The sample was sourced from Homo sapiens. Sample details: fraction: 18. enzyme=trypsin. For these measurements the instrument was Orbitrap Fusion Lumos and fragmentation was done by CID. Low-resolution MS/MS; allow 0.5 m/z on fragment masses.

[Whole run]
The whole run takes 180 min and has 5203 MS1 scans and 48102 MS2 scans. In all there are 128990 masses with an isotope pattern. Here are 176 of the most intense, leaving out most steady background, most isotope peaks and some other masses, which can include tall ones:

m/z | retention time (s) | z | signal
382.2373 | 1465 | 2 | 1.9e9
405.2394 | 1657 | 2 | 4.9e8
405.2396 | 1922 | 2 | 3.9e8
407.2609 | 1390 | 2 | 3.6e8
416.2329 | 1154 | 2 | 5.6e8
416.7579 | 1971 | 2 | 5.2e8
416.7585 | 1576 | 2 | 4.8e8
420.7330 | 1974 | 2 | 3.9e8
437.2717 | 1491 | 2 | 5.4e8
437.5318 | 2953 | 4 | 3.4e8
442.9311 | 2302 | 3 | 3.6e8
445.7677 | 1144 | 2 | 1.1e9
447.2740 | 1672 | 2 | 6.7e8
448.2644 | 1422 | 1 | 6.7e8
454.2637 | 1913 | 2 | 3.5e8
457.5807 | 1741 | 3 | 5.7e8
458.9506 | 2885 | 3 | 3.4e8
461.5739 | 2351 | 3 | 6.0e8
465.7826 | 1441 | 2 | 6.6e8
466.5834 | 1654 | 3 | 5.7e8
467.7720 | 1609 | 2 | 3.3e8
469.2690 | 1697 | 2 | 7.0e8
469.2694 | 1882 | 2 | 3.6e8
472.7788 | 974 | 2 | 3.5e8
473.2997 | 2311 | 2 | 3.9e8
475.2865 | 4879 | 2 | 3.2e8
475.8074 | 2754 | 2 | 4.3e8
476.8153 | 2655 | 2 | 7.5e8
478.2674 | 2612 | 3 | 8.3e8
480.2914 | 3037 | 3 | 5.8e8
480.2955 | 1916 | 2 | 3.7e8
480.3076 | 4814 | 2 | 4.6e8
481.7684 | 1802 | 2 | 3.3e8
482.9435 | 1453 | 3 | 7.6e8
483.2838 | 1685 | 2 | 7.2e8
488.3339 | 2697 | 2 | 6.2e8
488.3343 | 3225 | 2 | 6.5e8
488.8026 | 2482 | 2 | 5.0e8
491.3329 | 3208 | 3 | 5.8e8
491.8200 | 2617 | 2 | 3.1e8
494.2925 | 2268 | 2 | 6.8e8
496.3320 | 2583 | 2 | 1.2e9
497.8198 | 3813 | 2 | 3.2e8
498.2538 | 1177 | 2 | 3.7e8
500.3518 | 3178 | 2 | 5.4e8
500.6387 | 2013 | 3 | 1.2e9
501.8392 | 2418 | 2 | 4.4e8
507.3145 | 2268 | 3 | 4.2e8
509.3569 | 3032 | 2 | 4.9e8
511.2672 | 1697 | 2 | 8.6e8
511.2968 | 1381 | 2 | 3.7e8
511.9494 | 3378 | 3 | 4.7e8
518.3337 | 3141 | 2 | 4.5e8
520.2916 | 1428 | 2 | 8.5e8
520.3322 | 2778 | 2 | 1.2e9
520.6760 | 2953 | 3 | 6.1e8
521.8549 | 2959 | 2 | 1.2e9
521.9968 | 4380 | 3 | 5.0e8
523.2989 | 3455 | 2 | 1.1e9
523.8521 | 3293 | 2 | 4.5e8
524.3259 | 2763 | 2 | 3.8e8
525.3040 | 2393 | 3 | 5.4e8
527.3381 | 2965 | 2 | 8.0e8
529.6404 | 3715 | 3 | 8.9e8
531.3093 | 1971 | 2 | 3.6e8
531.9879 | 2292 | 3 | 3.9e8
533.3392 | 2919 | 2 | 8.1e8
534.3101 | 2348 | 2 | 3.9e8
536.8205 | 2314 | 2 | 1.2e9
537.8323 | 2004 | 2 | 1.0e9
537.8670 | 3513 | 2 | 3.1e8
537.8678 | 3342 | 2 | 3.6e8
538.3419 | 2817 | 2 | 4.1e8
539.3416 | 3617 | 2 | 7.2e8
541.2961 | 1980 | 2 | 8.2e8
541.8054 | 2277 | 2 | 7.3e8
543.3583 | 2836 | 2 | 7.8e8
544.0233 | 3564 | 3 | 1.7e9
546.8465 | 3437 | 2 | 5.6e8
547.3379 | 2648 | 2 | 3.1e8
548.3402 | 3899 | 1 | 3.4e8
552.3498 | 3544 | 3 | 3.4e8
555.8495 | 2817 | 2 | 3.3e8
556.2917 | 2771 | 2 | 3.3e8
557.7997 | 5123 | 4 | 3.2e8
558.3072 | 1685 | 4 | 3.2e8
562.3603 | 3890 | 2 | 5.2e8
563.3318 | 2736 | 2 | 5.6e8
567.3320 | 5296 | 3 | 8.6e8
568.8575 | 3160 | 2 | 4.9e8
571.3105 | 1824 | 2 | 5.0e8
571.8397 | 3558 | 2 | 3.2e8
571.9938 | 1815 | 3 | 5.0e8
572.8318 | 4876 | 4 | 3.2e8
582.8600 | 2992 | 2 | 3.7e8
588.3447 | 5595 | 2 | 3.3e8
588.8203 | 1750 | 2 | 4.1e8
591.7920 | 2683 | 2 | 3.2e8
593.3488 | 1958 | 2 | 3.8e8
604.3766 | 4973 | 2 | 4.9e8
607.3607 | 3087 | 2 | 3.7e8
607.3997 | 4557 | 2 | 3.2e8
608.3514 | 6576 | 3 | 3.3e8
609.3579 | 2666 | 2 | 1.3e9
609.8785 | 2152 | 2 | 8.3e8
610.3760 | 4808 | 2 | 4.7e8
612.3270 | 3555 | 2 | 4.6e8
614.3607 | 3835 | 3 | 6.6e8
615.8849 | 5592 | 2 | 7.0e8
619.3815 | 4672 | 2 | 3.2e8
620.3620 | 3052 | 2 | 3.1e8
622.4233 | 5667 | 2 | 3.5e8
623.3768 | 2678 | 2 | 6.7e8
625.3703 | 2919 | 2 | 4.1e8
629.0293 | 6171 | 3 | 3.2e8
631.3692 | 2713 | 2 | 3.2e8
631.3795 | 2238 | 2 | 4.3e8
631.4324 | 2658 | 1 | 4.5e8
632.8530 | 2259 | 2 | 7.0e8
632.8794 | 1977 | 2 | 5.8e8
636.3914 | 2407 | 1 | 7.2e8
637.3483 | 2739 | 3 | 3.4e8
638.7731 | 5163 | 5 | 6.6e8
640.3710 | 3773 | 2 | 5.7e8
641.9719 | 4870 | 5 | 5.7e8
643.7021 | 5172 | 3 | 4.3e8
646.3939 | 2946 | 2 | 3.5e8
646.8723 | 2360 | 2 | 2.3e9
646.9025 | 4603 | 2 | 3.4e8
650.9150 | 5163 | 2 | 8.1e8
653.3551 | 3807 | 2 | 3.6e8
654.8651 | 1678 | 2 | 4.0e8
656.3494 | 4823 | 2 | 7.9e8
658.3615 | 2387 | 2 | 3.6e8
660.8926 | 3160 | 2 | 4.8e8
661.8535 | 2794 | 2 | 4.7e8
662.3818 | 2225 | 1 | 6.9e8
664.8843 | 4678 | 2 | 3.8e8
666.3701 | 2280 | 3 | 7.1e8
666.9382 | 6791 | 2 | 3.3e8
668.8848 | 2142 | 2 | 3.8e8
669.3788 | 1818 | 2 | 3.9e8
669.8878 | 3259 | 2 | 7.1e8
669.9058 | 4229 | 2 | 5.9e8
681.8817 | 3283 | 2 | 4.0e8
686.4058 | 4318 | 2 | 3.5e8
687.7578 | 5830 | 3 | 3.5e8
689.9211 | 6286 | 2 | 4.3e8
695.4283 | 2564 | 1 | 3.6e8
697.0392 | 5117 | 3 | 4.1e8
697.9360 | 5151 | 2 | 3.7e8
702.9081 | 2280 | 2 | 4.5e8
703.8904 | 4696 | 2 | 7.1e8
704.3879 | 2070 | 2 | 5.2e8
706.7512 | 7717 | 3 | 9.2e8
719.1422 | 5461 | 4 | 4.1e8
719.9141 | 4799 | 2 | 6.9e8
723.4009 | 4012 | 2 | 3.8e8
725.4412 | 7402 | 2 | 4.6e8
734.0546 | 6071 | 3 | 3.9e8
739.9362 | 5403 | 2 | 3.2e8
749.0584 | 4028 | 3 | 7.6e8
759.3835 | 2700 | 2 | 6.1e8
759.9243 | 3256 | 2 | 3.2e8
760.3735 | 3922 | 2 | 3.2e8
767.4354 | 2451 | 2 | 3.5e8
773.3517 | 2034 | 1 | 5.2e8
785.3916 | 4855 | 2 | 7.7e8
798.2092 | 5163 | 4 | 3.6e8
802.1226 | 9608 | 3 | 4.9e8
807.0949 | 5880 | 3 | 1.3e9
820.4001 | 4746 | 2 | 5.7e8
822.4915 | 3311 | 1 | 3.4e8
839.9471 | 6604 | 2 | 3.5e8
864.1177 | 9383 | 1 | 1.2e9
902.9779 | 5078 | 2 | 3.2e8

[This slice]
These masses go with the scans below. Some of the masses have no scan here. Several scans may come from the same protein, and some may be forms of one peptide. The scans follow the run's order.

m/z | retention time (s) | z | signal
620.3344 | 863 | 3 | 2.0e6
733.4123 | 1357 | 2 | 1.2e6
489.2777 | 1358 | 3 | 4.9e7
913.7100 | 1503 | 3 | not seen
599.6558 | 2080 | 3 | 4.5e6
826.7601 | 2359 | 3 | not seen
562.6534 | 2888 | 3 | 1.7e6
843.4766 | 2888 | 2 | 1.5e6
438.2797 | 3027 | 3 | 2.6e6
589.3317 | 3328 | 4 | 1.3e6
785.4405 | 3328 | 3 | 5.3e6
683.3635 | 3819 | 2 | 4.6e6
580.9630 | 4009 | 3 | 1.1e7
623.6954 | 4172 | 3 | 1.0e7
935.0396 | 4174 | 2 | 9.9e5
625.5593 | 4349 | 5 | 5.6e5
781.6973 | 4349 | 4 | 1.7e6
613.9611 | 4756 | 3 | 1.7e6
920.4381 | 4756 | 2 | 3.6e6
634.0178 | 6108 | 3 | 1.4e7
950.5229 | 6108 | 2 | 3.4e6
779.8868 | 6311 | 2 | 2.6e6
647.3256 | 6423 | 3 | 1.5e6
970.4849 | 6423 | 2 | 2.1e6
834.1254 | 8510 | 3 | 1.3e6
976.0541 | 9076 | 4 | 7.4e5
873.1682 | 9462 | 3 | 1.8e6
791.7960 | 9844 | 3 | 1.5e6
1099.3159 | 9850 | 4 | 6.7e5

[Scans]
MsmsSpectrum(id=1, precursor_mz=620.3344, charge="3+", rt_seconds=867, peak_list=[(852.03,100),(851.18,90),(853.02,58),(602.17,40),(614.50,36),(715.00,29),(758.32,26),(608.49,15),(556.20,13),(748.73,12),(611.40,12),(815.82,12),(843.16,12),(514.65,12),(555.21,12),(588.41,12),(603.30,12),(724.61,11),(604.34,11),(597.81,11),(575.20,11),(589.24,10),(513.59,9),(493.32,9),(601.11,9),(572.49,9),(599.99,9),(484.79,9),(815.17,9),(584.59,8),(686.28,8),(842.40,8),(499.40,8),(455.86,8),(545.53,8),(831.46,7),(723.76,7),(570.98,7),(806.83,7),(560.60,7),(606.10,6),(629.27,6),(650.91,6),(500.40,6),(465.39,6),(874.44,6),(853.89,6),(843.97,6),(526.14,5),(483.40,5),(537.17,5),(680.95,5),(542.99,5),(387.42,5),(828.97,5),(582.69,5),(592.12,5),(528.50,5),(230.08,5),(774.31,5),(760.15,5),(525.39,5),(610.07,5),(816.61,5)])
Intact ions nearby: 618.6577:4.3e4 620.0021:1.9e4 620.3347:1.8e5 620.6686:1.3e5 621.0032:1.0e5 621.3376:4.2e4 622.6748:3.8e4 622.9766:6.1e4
First choice: [+229.1629]-NSGAGSGGGGPGGAGGK[+229.1629]R (very strong, 99%)
Ion assignments: y7 831.46, y9++ +GP 493.32, y14++ 650.91, y16++ +GA 715.00, y17++ +S 758.32, b9 874.44, b11++ +GP 514.65, b17++ 843.16, y15++ or b6-NH3 686.28, precursor-H2O+++ 614.50

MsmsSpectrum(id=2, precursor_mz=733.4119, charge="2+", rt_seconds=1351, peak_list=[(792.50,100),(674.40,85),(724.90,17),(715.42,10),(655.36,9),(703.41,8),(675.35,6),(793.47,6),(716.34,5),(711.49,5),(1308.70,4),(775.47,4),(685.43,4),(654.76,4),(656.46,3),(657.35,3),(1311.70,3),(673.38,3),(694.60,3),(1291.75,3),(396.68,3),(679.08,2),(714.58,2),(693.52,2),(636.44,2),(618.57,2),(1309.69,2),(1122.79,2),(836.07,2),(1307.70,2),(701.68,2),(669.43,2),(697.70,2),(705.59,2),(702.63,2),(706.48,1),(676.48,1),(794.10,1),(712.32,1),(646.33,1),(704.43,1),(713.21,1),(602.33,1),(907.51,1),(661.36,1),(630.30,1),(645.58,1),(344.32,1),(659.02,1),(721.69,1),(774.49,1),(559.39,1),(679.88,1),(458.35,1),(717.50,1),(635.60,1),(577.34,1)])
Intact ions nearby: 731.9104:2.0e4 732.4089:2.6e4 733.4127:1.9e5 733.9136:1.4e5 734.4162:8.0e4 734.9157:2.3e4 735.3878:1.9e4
First choice: [+229.1629]-NNTDPYK[+229.1629]R (very strong, 98%)
Ion assignments: y4 792.50, y7 +NTD 1122.79, b4 674.40, b7 +PYK[+229.1629] 1291.75, y4-NH3 775.47, b4 isotope 675.35, y4 isotope 793.47

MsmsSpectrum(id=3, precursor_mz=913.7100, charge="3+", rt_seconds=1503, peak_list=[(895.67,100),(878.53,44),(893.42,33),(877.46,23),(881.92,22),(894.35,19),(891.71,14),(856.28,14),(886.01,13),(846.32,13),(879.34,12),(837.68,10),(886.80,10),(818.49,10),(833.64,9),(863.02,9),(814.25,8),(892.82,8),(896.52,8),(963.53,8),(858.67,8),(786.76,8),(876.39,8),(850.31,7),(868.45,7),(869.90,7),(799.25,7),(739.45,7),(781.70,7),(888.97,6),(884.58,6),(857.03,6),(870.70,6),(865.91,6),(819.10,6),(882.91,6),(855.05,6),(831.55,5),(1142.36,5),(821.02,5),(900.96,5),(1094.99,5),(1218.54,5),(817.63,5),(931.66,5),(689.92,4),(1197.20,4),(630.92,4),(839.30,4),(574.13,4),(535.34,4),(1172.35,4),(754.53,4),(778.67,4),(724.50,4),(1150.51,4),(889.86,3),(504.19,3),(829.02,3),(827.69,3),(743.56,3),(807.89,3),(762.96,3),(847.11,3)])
First choice: not identified

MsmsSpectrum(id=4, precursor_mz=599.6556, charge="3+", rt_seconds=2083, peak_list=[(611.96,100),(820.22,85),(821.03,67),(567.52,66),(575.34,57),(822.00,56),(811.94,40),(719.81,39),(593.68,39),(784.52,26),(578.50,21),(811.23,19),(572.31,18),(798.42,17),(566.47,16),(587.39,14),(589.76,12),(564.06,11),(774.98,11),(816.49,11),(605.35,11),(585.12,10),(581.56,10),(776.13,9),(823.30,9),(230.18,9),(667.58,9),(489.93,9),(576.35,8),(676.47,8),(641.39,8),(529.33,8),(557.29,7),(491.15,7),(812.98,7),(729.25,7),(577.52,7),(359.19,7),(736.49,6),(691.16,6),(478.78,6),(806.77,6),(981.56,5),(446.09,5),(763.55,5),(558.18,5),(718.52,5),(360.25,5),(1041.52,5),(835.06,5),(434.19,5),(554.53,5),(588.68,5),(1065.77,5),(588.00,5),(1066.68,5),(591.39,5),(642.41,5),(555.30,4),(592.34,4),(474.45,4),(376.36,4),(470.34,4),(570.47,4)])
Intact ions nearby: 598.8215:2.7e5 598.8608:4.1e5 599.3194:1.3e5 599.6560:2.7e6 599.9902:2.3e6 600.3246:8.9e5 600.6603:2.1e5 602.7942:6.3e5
First choice: [+229.1629]-ESEPGSSASFGK[+229.1629]R (very strong, 99%)
Ion assignments: y4 736.49, y7 +SAS 981.56, y10++ +PGS 611.96, y11++ +E 676.47, y12++ +S 719.81, b1 +[+229.1629]-E 359.19, b3 +SE 575.34, b5 +PG 729.25, b6 +S 816.49, b12++ 811.94, y4-H2O 718.52, y11-H2O++ 667.58, b3-H2O 557.29, b6-H2O 798.42, precursor-H2O+++ 593.68, b3 isotope 576.35

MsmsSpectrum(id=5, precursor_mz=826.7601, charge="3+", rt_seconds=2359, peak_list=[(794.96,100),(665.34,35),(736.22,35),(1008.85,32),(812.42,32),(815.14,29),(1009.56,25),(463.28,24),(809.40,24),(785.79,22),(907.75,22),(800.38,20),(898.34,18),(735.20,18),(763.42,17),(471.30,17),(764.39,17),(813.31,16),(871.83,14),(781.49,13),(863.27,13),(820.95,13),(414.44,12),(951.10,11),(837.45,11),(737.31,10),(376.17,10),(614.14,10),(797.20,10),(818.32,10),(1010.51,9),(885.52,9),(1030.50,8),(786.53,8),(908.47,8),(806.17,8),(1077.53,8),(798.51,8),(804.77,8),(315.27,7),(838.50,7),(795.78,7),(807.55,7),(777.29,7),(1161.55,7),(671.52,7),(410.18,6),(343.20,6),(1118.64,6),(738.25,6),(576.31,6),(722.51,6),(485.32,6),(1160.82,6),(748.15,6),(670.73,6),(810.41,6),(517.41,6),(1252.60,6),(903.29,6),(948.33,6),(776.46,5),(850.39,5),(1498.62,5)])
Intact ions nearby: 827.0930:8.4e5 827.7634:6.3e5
First choice: [+229.1629]-MRPNSNTPVNETATASDSK[+229.1629] (very strong, 99%)
Ion assignments: y1 +K[+229.1629] 376.17, y2 +S 463.28, y4 +SD 665.34, y5 +A 736.22, y6 +T 837.45, y7 +A 908.47, y8 +T 1009.56, y10 +NE 1252.60, b2 +[+229.1629]-MR 517.41, b7 1030.50, b9++ +PV 614.14, b10++ +N 670.73, b11++ +E 735.20, b12++ +T 785.79, b14++ +AT 871.83, b15++ +A 907.75, b16++ +S 951.10, b17++ +D 1008.85, b13-H2O++ 812.42, b15-H2O++ 898.34, precursor-H2O+++ 820.95, y5 isotope 737.31, y6 isotope 838.50, y8 isotope 1010.51

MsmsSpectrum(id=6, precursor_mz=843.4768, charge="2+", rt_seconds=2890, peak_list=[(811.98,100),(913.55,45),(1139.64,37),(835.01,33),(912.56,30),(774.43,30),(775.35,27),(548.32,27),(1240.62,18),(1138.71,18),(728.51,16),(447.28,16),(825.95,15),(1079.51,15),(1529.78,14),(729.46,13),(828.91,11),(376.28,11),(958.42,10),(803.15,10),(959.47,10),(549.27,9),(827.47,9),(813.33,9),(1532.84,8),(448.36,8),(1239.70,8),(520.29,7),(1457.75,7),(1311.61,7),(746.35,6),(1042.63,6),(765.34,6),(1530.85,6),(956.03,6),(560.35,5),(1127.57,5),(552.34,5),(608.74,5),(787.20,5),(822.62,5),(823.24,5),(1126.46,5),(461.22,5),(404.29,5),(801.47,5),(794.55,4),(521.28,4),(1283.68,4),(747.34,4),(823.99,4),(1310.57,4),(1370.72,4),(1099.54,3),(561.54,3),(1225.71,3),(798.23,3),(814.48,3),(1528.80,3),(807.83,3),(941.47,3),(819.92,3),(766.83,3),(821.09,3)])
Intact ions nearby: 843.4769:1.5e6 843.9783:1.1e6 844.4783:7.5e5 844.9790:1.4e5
First choice: [+229.1629]-SSGSPEPSPAIAK[+229.1629] (very strong, 99%)
Ion assignments: y2 +AK[+229.1629] 447.28, y3 +I 560.35, y5 +PA 728.51, y7 +PS 912.56, y9 +PE 1138.71, y10 +S 1225.71, b2 +[+229.1629]-SS 404.29, b3 +G 461.22, b4 +S 548.32, b6 +PE 774.43, b8 +PS 958.42, b10 +PA 1126.46, b11 +I 1239.70, b12 +A 1310.57, b8-NH3 941.47, a4 520.29, a6 746.35, y1 or a2 376.28, b4 isotope 549.27

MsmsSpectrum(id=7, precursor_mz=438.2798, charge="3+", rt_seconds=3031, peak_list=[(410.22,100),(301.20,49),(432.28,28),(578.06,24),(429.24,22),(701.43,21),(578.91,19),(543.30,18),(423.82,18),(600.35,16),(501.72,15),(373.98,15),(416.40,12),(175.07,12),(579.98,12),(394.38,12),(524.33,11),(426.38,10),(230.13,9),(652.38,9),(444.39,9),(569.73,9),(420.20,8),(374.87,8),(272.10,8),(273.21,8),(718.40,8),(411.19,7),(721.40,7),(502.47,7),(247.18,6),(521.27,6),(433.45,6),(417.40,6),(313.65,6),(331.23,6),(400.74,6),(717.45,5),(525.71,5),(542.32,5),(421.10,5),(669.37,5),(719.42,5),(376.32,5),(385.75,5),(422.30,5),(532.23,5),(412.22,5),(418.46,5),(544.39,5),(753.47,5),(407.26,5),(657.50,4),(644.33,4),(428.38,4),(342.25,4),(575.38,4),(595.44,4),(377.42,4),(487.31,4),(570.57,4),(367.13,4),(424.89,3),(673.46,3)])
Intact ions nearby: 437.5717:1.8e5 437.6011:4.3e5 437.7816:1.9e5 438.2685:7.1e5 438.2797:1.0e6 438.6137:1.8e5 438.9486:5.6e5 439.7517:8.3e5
First choice: [+229.1629]-TLVTGALRPR (very strong, 99%)
Ion assignments: y1 +R 175.07, y2 +P 272.10, y3 +R 428.38, y6 +GAL 669.37, y7++ +T 385.75, b1 +[+229.1629]-T 331.23, b2 +L 444.39, b3 +V 543.30, b4 +T 644.33, b5 +G 701.43, b8++ +ALR 521.27, b9++ +P 569.73, y3-H2O 410.22, y4-NH3 524.33, y6-NH3 652.38, y8-H2O++ or b2-H2O 426.38, precursor-H2O+++ 432.28, b3 isotope 544.39

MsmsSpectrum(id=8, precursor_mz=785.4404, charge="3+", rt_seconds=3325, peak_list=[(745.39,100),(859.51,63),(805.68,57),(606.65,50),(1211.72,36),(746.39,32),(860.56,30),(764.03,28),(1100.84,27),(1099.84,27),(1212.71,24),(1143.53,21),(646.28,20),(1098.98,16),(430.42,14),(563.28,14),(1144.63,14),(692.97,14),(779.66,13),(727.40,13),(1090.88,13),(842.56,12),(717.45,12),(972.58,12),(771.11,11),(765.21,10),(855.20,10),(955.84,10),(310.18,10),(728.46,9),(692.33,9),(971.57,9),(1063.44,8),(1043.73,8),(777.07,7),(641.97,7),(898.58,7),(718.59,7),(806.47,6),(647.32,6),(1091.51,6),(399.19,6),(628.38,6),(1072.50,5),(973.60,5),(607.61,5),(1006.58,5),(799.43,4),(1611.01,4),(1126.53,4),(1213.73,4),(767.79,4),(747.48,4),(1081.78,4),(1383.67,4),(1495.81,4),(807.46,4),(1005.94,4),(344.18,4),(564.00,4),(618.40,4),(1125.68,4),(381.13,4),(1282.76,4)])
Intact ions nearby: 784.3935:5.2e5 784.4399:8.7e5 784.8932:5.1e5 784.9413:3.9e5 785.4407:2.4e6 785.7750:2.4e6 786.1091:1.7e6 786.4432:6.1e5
First choice: [+229.1629]-NTNSVPETAPAAIPETK[+229.1629]R (very strong, 99%)
Ion assignments: y5 859.51, y5++ 430.42, y6 +I 972.58, y7 +A 1043.73, y9 +PA 1211.72, y9++ 606.65, y10 +A 1282.76, y10++ 641.97, y11 +T 1383.67, y13++ +PE 805.68, y14++ +V 855.20, y15++ +S 898.58, y16++ +N 955.84, y17++ +T 1005.94, b1 +[+229.1629]-N 344.18, b4 +TNS 646.28, b5 +V 745.39, b7 +PE 971.57, b8 +T 1072.50, b9 +A 1143.53, b13 1495.81, b17++ 1090.88, b4-H2O 628.38, b5-H2O 727.40, b9-NH3 1126.53, b9-H2O++ 563.28, b17-H2O++ 1081.78, a4 618.40, a5 717.45, y11++ or b12++ 692.33, b6 or y5-NH3 842.56, precursor-H2O+++ 779.66, b5 isotope 746.39, y5 isotope 860.56, y6 isotope 973.60, b9 isotope 1144.63, y9 isotope 1212.71

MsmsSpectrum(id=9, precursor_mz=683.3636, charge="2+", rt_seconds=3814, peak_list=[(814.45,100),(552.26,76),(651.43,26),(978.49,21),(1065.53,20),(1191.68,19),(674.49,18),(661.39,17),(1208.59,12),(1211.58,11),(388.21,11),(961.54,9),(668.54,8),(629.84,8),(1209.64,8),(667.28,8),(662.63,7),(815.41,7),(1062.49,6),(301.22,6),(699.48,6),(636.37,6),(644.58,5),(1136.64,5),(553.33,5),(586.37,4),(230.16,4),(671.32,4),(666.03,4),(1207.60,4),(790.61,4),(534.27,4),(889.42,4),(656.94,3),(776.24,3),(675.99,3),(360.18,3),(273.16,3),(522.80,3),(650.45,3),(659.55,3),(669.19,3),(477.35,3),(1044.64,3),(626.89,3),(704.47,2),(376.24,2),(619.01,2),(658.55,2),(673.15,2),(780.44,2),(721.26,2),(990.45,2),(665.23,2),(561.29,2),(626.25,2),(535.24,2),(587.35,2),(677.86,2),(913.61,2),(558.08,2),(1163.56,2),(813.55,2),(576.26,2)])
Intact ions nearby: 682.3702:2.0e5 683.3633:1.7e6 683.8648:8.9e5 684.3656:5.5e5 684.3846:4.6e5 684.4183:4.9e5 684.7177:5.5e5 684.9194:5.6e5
First choice: [+229.1629]-ASPTLDFTER (very strong, 99%)
Ion assignments: y4 552.26, y5 +D 667.28, y6 +L 780.44, y8 +PT 978.49, y9 +S 1065.53, b1 +[+229.1629]-A 301.22, b2 +S 388.21, b4 +PT 586.37, b5 +L 699.48, b6 +D 814.45, b7 +F 961.54, b8 +T 1062.49, b9 +E 1191.68, y4-H2O 534.27, b8-H2O 1044.64, a1 273.16, a2 360.18, precursor-H2O++ 674.49, y4 isotope 553.33, b4 isotope 587.35, b6 isotope 815.41

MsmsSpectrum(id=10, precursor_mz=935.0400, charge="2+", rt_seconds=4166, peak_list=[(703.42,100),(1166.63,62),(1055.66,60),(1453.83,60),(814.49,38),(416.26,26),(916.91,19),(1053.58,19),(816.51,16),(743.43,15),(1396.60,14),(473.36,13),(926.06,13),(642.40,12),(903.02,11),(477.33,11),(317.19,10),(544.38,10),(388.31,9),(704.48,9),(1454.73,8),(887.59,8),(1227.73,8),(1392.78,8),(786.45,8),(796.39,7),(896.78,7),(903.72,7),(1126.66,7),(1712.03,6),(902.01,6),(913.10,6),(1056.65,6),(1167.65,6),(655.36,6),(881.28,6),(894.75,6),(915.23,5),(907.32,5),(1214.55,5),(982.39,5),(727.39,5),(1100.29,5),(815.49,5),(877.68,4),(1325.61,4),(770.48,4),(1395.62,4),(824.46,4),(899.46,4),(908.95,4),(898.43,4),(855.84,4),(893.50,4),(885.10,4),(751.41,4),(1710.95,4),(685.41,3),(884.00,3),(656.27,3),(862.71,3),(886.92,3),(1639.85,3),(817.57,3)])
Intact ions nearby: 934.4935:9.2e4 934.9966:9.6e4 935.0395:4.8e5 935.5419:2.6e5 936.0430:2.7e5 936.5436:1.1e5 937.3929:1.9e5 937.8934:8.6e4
First choice: [+229.1629]-SVPETAPAAIPETK[+229.1629] (very strong, 99%)
Ion assignments: y2 +TK[+229.1629] 477.33, y4 +PE 703.42, y5 +I 816.51, y6 +A 887.59, y8 +PA 1055.66, y9 +A 1126.66, y10 +T 1227.73, y12 +PE 1453.83, y12++ 727.39, b1 +[+229.1629]-S 317.19, b2 +V 416.26, b4 +PE 642.40, b5 +T 743.43, b6 +A 814.49, b9 +PAA 1053.58, b10 +I 1166.63, b12 +PE 1392.78, y4-H2O 685.41, b6-H2O 796.39, b7-H2O 893.50, a2 388.31, a6 786.45, precursor-H2O++ 926.06, y4 isotope 704.48, b6 isotope 815.49, y5 isotope 817.57, y8 isotope 1056.65, b10 isotope 1167.65, y12 isotope 1454.73

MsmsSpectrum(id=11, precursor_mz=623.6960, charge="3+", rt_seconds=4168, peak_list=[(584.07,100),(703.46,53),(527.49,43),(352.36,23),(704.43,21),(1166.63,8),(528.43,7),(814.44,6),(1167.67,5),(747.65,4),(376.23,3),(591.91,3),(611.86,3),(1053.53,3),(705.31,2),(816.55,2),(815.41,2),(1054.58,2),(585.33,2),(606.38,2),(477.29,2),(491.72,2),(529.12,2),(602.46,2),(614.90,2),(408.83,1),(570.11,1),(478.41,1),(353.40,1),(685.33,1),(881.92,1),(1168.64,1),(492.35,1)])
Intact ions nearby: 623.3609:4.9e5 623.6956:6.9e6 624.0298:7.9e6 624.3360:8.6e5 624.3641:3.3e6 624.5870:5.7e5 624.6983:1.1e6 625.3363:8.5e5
Same neutral mass as scan 10, at another charge and at about the same time. Recurring here: that scan's b6, b9, b10, y2, y4 and y5.
First choice: [+229.1629]-SVPETAPAAIPETK[+229.1629] (strong, 90%)
Ion assignments: y1 +K[+229.1629] 376.23, y2 +T 477.29, y3 +E 606.38, y4 +P 703.46, y4++ 352.36, y5 +I 816.55, b6 814.44, b9 +PAA 1053.53, b9++ 527.49, b10 +I 1166.63, b10++ 584.07, b13++ +PET 747.65, y4 isotope 704.43, b6 isotope 815.41, b9 isotope 1054.58, b10 isotope 1167.67

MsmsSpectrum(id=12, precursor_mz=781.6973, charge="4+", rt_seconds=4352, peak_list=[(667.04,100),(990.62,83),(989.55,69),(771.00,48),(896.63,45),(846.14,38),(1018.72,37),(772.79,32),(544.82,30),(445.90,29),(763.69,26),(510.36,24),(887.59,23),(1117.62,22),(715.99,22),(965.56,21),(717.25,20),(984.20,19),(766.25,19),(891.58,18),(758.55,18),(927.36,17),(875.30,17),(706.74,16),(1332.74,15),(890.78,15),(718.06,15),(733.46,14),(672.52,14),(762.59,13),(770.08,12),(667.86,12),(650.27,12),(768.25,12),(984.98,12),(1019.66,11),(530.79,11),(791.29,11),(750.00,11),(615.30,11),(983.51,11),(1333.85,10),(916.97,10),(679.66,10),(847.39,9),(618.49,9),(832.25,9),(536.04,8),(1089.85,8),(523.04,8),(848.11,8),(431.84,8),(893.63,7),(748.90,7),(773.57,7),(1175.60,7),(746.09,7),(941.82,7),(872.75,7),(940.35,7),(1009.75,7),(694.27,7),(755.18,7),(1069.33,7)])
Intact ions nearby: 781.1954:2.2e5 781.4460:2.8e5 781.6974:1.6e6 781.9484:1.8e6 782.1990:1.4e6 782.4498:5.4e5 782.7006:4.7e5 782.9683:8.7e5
First choice: [+229.1629]-DTSK[+229.1629]PTPGTSLFTPSEGAASK[+229.1629]K[+229.1629] (very strong, 99%)
Ion assignments: y2 +K[+229.1629]K[+229.1629] 733.46, y4 +AS 891.58, y6++ +GA 510.36, y8++ +SE 618.49, y9 +P 1332.74, y9++ 667.04, y11++ +FT 791.29, y12++ +L 847.39, y14++ +TS 941.82, y16++ +PG 1018.72, y16+++ 679.66, y17++ +T 1069.33, y20+++ +SK[+229.1629]P 893.63, y21+++ +T 927.36, b4++ 445.90, b6++ +PT 544.82, b9++ +PGT 672.52, b10++ +S 715.99, b11++ +L 772.79, b12++ +F 846.14, b13++ +T 896.63, b21+++ 916.97, y16-H2O++ 1009.75, b13-H2O++ or y20-H2O+++ 887.59, y9 isotope 1333.85

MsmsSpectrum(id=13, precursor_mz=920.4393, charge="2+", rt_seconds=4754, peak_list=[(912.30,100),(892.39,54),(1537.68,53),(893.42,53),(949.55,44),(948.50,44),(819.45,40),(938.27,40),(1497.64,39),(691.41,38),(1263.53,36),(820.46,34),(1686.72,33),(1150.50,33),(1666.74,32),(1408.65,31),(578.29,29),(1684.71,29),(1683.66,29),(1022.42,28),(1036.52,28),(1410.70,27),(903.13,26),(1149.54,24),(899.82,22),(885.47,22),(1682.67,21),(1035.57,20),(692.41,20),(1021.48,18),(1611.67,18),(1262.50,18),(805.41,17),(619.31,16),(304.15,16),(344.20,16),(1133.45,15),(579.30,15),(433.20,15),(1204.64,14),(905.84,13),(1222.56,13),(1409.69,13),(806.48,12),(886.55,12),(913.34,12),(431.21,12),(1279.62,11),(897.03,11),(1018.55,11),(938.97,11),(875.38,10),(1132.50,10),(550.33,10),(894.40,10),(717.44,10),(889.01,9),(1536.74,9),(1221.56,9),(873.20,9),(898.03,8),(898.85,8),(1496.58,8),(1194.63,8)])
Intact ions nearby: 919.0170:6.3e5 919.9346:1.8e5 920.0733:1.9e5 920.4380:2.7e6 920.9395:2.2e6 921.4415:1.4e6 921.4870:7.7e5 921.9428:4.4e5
First choice: [+229.1629]-NSFLQESWGEEER (very strong, 99%)
Ion assignments: y2 +ER 304.15, y3 +E 433.20, y5 +GE 619.31, y6 +W 805.41, y7 +S 892.39, y8 +E 1021.48, y9 +Q 1149.54, y10 +L 1262.50, y11 +F 1409.69, y12 +S 1496.58, b1 +[+229.1629]-N 344.20, b2 +S 431.21, b3 +F 578.29, b4 +L 691.41, b5 +Q 819.45, b6 +E 948.50, b7 +S 1035.57, b8 +W 1221.56, b11 +GEE 1536.74, y7-NH3 875.38, y9-NH3 1132.50, b7-NH3 1018.55, b8-NH3 1204.64, a3 550.33, precursor-NH3++ 912.30, b3 isotope 579.30, b4 isotope 692.41

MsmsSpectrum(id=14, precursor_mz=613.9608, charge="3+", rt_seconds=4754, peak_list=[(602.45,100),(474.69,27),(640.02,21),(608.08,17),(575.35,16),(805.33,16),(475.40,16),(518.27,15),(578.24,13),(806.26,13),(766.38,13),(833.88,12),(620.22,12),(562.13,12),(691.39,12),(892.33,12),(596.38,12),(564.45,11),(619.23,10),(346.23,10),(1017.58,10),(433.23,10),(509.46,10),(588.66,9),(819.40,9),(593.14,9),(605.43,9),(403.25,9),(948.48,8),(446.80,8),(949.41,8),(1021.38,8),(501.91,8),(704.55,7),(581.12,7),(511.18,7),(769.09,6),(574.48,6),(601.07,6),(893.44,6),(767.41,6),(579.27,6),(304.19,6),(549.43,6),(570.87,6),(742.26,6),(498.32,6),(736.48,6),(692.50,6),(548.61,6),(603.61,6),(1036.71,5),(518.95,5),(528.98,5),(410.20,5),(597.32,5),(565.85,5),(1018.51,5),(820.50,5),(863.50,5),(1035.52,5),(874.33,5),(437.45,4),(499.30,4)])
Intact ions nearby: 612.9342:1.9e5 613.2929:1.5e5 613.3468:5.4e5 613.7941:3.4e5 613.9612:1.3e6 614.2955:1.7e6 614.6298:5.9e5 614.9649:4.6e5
The same neutral mass as scan 13, in a different charge state and at about the same time. Shared peaks include scan 13's b6, b7, y2, y3, y5, y6, y7 and y8.
First choice: [+229.1629]-NSFLQESWGEEER (very strong, 99%)
Ion assignments: y2 +ER 304.19, y3 +E 433.23, y4 +E 562.13, y5 +G 619.23, y6 +W 805.33, y7 +S 892.33, y7++ 446.80, y8 +E 1021.38, y8++ 511.18, y9++ +Q 575.35, b3 +[+229.1629]-NSF 578.24, b4 +L 691.39, b5 +Q 819.40, b6 +E 948.48, b6++ 474.69, b7 +S 1035.52, b7++ 518.27, b9++ +WG 640.02, b12++ +EEE 833.88, y7-H2O 874.33, b7-H2O++ 509.46, b8-H2O++ 602.45, a2 or y6++ 403.25, precursor-H2O+++ 608.08, b3 isotope 579.27, b4 isotope 692.50, b5 isotope 820.50, y7 isotope 893.44

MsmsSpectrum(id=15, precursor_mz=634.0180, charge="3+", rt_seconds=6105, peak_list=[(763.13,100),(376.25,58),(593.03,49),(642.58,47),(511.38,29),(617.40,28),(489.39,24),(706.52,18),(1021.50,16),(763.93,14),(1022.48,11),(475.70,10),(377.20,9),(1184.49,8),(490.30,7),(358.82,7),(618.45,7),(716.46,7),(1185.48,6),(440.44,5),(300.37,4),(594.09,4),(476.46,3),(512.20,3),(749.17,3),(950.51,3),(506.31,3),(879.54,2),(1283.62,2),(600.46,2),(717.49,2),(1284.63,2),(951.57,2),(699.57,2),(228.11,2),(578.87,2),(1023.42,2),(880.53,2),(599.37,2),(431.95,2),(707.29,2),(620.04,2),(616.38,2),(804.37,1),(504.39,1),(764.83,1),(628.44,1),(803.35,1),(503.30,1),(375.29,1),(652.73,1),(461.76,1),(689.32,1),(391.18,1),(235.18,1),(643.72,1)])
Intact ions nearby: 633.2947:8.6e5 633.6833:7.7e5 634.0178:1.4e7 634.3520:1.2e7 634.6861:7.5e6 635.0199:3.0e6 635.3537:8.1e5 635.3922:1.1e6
First choice: [+229.1629]-C[+57.0215]IGENFAYVQIK[+229.1629] (very strong, 99%)
Ion assignments: y1 +K[+229.1629] 376.25, y2 +I 489.39, y3 +Q 617.40, y4 +V 716.46, y4++ 358.82, y5 +Y 879.54, y5++ 440.44, b2 +[+229.1629]-C[+57.0215]I 503.30, b7 1021.50, b7++ 511.38, b8 +Y 1184.49, b8++ 593.03, b9 +V 1283.62, b9++ 642.58, b10++ +Q 706.52, b11++ +I 763.13, y3-NH3 600.46, b6++ or y6++ 475.70, y1 isotope 377.20, y2 isotope 490.30, y3 isotope 618.45, y4 isotope 717.49, b7 isotope 1022.48, b8 isotope 1185.48, b9 isotope 1284.63

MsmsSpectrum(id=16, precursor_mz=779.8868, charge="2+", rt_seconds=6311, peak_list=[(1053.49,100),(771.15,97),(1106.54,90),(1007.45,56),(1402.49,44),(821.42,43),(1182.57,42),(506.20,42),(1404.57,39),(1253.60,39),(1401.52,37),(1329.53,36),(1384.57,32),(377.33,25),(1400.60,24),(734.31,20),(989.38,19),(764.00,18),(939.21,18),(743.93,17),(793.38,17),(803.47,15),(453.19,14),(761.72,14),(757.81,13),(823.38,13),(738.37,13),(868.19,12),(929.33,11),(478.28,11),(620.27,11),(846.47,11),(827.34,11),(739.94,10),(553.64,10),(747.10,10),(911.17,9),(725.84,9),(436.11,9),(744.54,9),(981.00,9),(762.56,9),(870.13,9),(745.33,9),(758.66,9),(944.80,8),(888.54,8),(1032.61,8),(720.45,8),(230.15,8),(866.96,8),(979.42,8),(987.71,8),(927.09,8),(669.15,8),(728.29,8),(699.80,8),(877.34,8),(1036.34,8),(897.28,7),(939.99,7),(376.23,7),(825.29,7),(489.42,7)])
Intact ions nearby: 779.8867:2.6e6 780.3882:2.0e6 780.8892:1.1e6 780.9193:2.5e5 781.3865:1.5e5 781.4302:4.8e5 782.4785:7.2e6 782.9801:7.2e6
First choice: [+229.1629]-FENNSWVFMR (very strong, 99%)
Ion assignments: y3 +FMR 453.19, y5 +WV 738.37, y6 +S 825.29, y8 +NN 1053.49, y9 +E 1182.57, b1 +[+229.1629]-F 377.33, b2 +E 506.20, b3 +N 620.27, b4 +N 734.31, b5 +S 821.42, b6 +W 1007.45, b7 +V 1106.54, b8 +F 1253.60, b9 +M 1384.57, y3-NH3 436.11, y8-NH3 1036.34, b6-H2O 989.38, a2 478.28, a5 793.38, a6 979.42, precursor-H2O++ 771.15

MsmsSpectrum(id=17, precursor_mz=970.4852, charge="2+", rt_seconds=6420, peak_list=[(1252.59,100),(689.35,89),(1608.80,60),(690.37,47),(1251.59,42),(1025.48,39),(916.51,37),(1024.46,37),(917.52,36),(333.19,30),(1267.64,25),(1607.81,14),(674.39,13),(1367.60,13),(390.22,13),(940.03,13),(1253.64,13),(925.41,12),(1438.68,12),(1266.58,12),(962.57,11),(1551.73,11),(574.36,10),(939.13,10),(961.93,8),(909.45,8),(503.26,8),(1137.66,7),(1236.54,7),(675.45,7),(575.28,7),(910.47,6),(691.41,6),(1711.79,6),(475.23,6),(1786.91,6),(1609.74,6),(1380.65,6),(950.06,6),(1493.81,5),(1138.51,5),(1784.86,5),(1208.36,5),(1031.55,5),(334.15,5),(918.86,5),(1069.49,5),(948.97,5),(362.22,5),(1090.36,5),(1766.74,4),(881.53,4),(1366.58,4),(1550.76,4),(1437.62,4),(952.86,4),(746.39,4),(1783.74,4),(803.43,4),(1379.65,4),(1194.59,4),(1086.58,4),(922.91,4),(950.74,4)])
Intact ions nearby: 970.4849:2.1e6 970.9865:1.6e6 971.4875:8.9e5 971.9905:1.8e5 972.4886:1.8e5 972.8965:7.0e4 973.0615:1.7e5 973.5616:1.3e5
First choice: [+229.1629]-C[+57.0215]LADGYDLEILDGTR (very strong, 99%)
Ion assignments: y3 +GTR 333.19, y6 +ILD 674.39, y7 +E 803.43, y8 +L 916.51, y9 +D 1031.55, y10 +Y 1194.59, y11 +G 1251.59, y12 +D 1366.58, y13 +A 1437.62, y14 +L 1550.76, b1 +[+229.1629]-C[+57.0215] 390.22, b2 +L 503.26, b3 +A 574.36, b4 +D 689.35, b5 +G 746.39, b6 +Y 909.45, b7 +D 1024.46, b8 +L 1137.66, b9 +E 1266.58, b10 +I 1379.65, b12 +LD 1607.81, a1 362.22, a2 475.23, a6 881.53, y6 isotope 675.45, b4 isotope 690.37, b8 isotope 1138.51

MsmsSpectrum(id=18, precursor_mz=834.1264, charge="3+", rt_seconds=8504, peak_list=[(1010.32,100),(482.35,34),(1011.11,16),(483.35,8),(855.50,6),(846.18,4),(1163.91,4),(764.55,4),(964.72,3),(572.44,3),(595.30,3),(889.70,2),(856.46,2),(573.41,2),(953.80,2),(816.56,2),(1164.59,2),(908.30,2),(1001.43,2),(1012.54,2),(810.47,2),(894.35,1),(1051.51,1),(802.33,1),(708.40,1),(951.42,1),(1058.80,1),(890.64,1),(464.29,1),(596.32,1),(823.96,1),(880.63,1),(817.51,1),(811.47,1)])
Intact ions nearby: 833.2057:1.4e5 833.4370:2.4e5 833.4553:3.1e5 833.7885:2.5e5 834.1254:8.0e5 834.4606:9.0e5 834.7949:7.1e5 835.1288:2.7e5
First choice: [+229.1629]-LPNSTLPEGFELYSQLPPLR (weak, 60%)
Ion assignments: y4 482.35, y5 +L 595.30, b6 855.50, b12++ 764.55, b13++ +Y 846.18, b14++ +S 889.70, b15++ +Q 953.80, b16++ +L 1010.32, b19++ +PPL 1163.91, y4 isotope 483.35, y5 isotope 596.32, b6 isotope 856.46

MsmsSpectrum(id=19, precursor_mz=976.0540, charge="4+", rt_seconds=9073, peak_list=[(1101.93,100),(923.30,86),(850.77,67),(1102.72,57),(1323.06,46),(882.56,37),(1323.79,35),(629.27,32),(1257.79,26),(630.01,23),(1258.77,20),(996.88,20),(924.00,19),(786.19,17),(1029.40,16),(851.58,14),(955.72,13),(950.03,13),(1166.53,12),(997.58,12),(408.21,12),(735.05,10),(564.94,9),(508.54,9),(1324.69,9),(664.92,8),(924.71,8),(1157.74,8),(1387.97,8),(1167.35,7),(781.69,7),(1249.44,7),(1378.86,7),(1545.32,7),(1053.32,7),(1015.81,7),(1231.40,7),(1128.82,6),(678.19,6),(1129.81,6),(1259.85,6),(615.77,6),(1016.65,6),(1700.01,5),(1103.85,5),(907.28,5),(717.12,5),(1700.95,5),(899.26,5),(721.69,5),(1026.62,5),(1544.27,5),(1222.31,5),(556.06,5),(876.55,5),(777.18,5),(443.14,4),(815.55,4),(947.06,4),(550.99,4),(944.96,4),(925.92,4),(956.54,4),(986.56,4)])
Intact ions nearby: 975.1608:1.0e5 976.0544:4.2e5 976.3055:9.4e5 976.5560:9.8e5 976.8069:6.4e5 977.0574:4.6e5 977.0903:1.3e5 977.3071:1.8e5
First choice: [+229.1629]-K[+229.1629]LDVTIEPSEEPLFPADELYGIVGANLK[+229.1629]R (very strong, 99%)
Ion assignments: y7 986.56, y11++ 717.12, y12++ +E 781.69, y15++ +PAD 923.30, y16+++ +F 664.92, y17++ +L 1053.32, y18++ +P 1101.93, y18+++ 735.05, y19++ +E 1166.53, y22++ +PSE 1323.06, y22+++ 882.56, b3 +[+229.1629]-K[+229.1629]LD 815.55, b3++ 408.21, b5 +VT 1015.81, b5++ 508.54, b6 +I 1128.82, b6++ 564.94, b7 +E 1257.79, b7++ 629.27, b8++ +P 678.19, b9++ +S 721.69, b10++ +E 786.19, b11 +E 1700.01, b11++ 850.77, b12++ +P 899.26, b13++ +L 955.72, b14++ +F 1029.40, b5-H2O 997.58, y16++ or y25+++ 996.88, b7 isotope 1258.77, b11 isotope 1700.95

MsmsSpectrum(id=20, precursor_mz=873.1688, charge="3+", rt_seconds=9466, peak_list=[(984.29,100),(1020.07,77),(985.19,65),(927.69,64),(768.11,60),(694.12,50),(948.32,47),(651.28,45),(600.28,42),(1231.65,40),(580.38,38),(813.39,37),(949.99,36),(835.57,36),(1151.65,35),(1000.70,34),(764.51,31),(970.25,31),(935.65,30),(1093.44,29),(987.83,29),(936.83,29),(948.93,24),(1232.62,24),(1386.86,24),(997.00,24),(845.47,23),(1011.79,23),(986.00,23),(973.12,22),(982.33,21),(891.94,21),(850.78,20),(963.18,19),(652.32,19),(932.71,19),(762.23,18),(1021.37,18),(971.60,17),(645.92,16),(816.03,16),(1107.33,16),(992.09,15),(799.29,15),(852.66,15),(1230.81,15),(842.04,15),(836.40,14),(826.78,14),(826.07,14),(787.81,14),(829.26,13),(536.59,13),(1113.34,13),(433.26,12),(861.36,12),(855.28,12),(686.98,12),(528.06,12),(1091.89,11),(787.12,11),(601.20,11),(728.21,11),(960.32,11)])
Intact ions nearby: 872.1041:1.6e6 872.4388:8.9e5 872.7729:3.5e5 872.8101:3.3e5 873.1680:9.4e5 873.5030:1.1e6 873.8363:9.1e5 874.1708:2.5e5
First choice: [+229.1629]-SPPYIFSPIPFLGHAIAFGK[+229.1629] (very strong, 99%)
Ion assignments: y2 +GK[+229.1629] 433.26, y3 +F 580.38, y4 +A 651.28, y5 +I 764.51, y6 +A 835.57, y11 1386.86, y11++ 694.12, y13++ +PI 799.29, y19++ 1151.65, y19+++ 768.11, b9 1231.65, b14++ 891.94, b15++ +A 927.69, b16++ +I 984.29, b17++ +A 1020.07, y4 isotope 652.32, y6 isotope 836.40, b9 isotope 1232.62

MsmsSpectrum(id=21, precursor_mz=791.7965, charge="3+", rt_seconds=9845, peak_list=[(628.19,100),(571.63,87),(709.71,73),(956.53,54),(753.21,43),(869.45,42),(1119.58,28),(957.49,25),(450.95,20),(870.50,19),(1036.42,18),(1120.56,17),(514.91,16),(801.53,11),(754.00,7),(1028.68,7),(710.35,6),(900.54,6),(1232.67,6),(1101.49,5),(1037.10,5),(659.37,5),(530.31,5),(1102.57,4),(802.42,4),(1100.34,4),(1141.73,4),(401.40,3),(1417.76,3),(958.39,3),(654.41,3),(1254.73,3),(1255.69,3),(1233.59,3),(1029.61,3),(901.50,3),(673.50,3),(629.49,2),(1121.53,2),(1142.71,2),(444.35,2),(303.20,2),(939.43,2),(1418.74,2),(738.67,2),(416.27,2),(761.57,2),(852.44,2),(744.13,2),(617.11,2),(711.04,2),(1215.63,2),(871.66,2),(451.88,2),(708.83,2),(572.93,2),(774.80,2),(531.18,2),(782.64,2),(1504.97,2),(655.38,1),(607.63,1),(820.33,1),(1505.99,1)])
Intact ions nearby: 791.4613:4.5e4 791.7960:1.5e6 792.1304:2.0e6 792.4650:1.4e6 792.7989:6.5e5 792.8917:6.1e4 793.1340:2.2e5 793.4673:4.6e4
First choice: [+229.1629]-TIPLFVQLLYSPIENIQR (very strong, 99%)
Ion assignments: y4 530.31, y5 +E 659.37, y7 +PI 869.45, y8 +S 956.53, y9 +Y 1119.58, y10 +L 1232.67, y11++ +L 673.50, b2 +[+229.1629]-TI 444.35, b4 +PL 654.41, b5 +F 801.53, b6 +V 900.54, b6++ 450.95, b7 +Q 1028.68, b7++ 514.91, b8 +L 1141.73, b8++ 571.63, b9 +L 1254.73, b9++ 628.19, b10 +Y 1417.76, b10++ 709.71, b11 +S 1504.97, b11++ 753.21, b16++ 1036.42, b17++ +Q 1100.34, y8-NH3 939.43, y4 isotope 531.18, b4 isotope 655.38, b5 isotope 802.42, y7 isotope 870.50, b6 isotope 901.50, y8 isotope 957.49, b7 isotope 1029.61, y9 isotope 1120.56, b8 isotope 1142.71, y10 isotope 1233.59, b9 isotope 1255.69, b10 isotope 1418.74, b11 isotope 1505.99

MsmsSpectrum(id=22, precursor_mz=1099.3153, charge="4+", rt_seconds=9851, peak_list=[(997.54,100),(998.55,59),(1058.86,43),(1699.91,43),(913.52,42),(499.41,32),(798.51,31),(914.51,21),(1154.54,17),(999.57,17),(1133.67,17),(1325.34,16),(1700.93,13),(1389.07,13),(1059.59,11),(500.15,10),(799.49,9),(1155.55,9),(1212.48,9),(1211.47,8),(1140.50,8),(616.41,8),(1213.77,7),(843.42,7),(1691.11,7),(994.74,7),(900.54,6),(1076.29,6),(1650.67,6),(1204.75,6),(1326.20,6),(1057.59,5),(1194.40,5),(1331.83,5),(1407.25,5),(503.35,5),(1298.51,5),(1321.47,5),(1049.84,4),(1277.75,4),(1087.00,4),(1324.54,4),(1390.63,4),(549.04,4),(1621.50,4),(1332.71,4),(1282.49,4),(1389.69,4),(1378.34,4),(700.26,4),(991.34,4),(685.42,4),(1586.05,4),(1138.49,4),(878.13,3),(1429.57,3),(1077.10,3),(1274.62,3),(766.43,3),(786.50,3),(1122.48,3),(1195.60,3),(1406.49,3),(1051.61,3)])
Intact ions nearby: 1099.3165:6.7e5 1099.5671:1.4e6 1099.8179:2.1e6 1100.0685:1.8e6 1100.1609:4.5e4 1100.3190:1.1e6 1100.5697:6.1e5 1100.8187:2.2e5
First choice: [+229.1629]-IDNLIDPGSPFLELSQFAGYQLYDNEEVPGGGIITGIGR (strong, 90%)
Ion assignments: y5 503.35, y6 +I 616.41, y8 +GI 786.50, y9 +G 843.42, y10 +G 900.54, y11 +P 997.54, y11++ 499.41, y19++ 994.74, y22++ +AGY 1140.50, y23++ +F 1213.77, y24++ +Q 1277.75, b4 685.42, b5 +I 798.51, b6 +D 913.52, b9 +PGS 1154.54, b17++ 1058.86, b19++ +AG 1122.48, b5 isotope 799.49, b6 isotope 914.51, y11 isotope 998.55, b9 isotope 1155.55

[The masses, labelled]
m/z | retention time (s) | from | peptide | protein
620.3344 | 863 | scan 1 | [+229.1629]-NSGAGSGGGGPGGAGGK[+229.1629]R | DCAF15
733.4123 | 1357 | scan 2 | [+229.1629]-NNTDPYK[+229.1629]R | NUP93
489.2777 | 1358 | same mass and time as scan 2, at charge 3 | [+229.1629]-NNTDPYK[+229.1629]R | NUP93
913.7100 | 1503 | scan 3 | unassigned | -
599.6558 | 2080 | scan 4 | [+229.1629]-ESEPGSSASFGK[+229.1629]R | RNGTT
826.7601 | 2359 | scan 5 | [+229.1629]-MRPNSNTPVNETATASDSK[+229.1629] | ZNF609
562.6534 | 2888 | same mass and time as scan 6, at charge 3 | [+229.1629]-SSGSPEPSPAIAK[+229.1629] | DCAF15
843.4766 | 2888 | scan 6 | [+229.1629]-SSGSPEPSPAIAK[+229.1629] | DCAF15
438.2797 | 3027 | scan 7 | [+229.1629]-TLVTGALRPR | RPAP1
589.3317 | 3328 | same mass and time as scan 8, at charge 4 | [+229.1629]-NTNSVPETAPAAIPETK[+229.1629]R | ADAR
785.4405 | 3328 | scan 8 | [+229.1629]-NTNSVPETAPAAIPETK[+229.1629]R | ADAR
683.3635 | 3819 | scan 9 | [+229.1629]-ASPTLDFTER | SYNJ1
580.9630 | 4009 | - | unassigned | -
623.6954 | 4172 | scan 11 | [+229.1629]-SVPETAPAAIPETK[+229.1629] | ADAR
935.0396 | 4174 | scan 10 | [+229.1629]-SVPETAPAAIPETK[+229.1629] | ADAR
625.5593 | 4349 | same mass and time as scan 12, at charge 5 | [+229.1629]-DTSK[+229.1629]PTPGTSLFTPSEGAASK[+229.1629]K[+229.1629] | ZNF609
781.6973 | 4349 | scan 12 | [+229.1629]-DTSK[+229.1629]PTPGTSLFTPSEGAASK[+229.1629]K[+229.1629] | ZNF609
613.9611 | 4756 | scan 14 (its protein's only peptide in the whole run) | [+229.1629]-NSFLQESWGEEER | LGALS8 (rests on one peptide)
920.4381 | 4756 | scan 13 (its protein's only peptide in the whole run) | [+229.1629]-NSFLQESWGEEER | LGALS8 (rests on one peptide)
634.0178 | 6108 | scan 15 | [+229.1629]-C[+57.0215]IGENFAYVQIK[+229.1629] | CYP51A1
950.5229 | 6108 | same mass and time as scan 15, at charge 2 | [+229.1629]-C[+57.0215]IGENFAYVQIK[+229.1629] | CYP51A1
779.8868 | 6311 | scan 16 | [+229.1629]-FENNSWVFMR | RNGTT
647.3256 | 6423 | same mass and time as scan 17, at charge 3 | [+229.1629]-C[+57.0215]LADGYDLEILDGTR | ADAR
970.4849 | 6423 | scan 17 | [+229.1629]-C[+57.0215]LADGYDLEILDGTR | ADAR
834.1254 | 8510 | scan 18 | [+229.1629]-LPNSTLPEGFELYSQLPPLR (uncertain) | RPAP1, if the peptide is right
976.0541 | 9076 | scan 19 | [+229.1629]-K[+229.1629]LDVTIEPSEEPLFPADELYGIVGANLK[+229.1629]R | MCCC2
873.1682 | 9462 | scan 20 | [+229.1629]-SPPYIFSPIPFLGHAIAFGK[+229.1629] | CYP51A1
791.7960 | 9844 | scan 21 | [+229.1629]-TIPLFVQLLYSPIENIQR | CTNNB1
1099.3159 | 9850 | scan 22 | [+229.1629]-IDNLIDPGSPFLELSQFAGYQLYDNEEVPGGGIITGIGR | MCCC2

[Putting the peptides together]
- Scans 1 and 6: 2 peptides of DDB1- and CUL4-associated factor 15 (DCAF15, Q66K64). These scans cover residues 10-27 and 307-319 of its 600 residues.
- Scans 4 and 16: 2 peptides of mRNA-capping enzyme (RNGTT, O60942). These scans cover residues 209-221 and 519-528 of its 597 residues.
- Scans 5 and 12: 2 peptides of Zinc finger protein 609 (ZNF609, O15014). These scans cover residues 98-119 and 375-393 of its 1411 residues.
- Scans 8, 10, 11 and 17: 3 peptides of Double-stranded RNA-specific adenosine deaminase (ADAR, P55265). These scans cover residues 368-385 and 1129-1143 of its 1226 residues.
- Scans 15 and 20: 2 peptides of Lanosterol 14-alpha demethylase (CYP51A1, Q16850). These scans cover residues 66-85 and 455-466 of its 509 residues.
- Scans 19 and 22: 2 peptides of Methylcrotonoyl-CoA carboxylase beta chain, mitochondrial (MCCC2, Q9HCC0). These scans cover residues 87-125 and 299-327 of its 563 residues.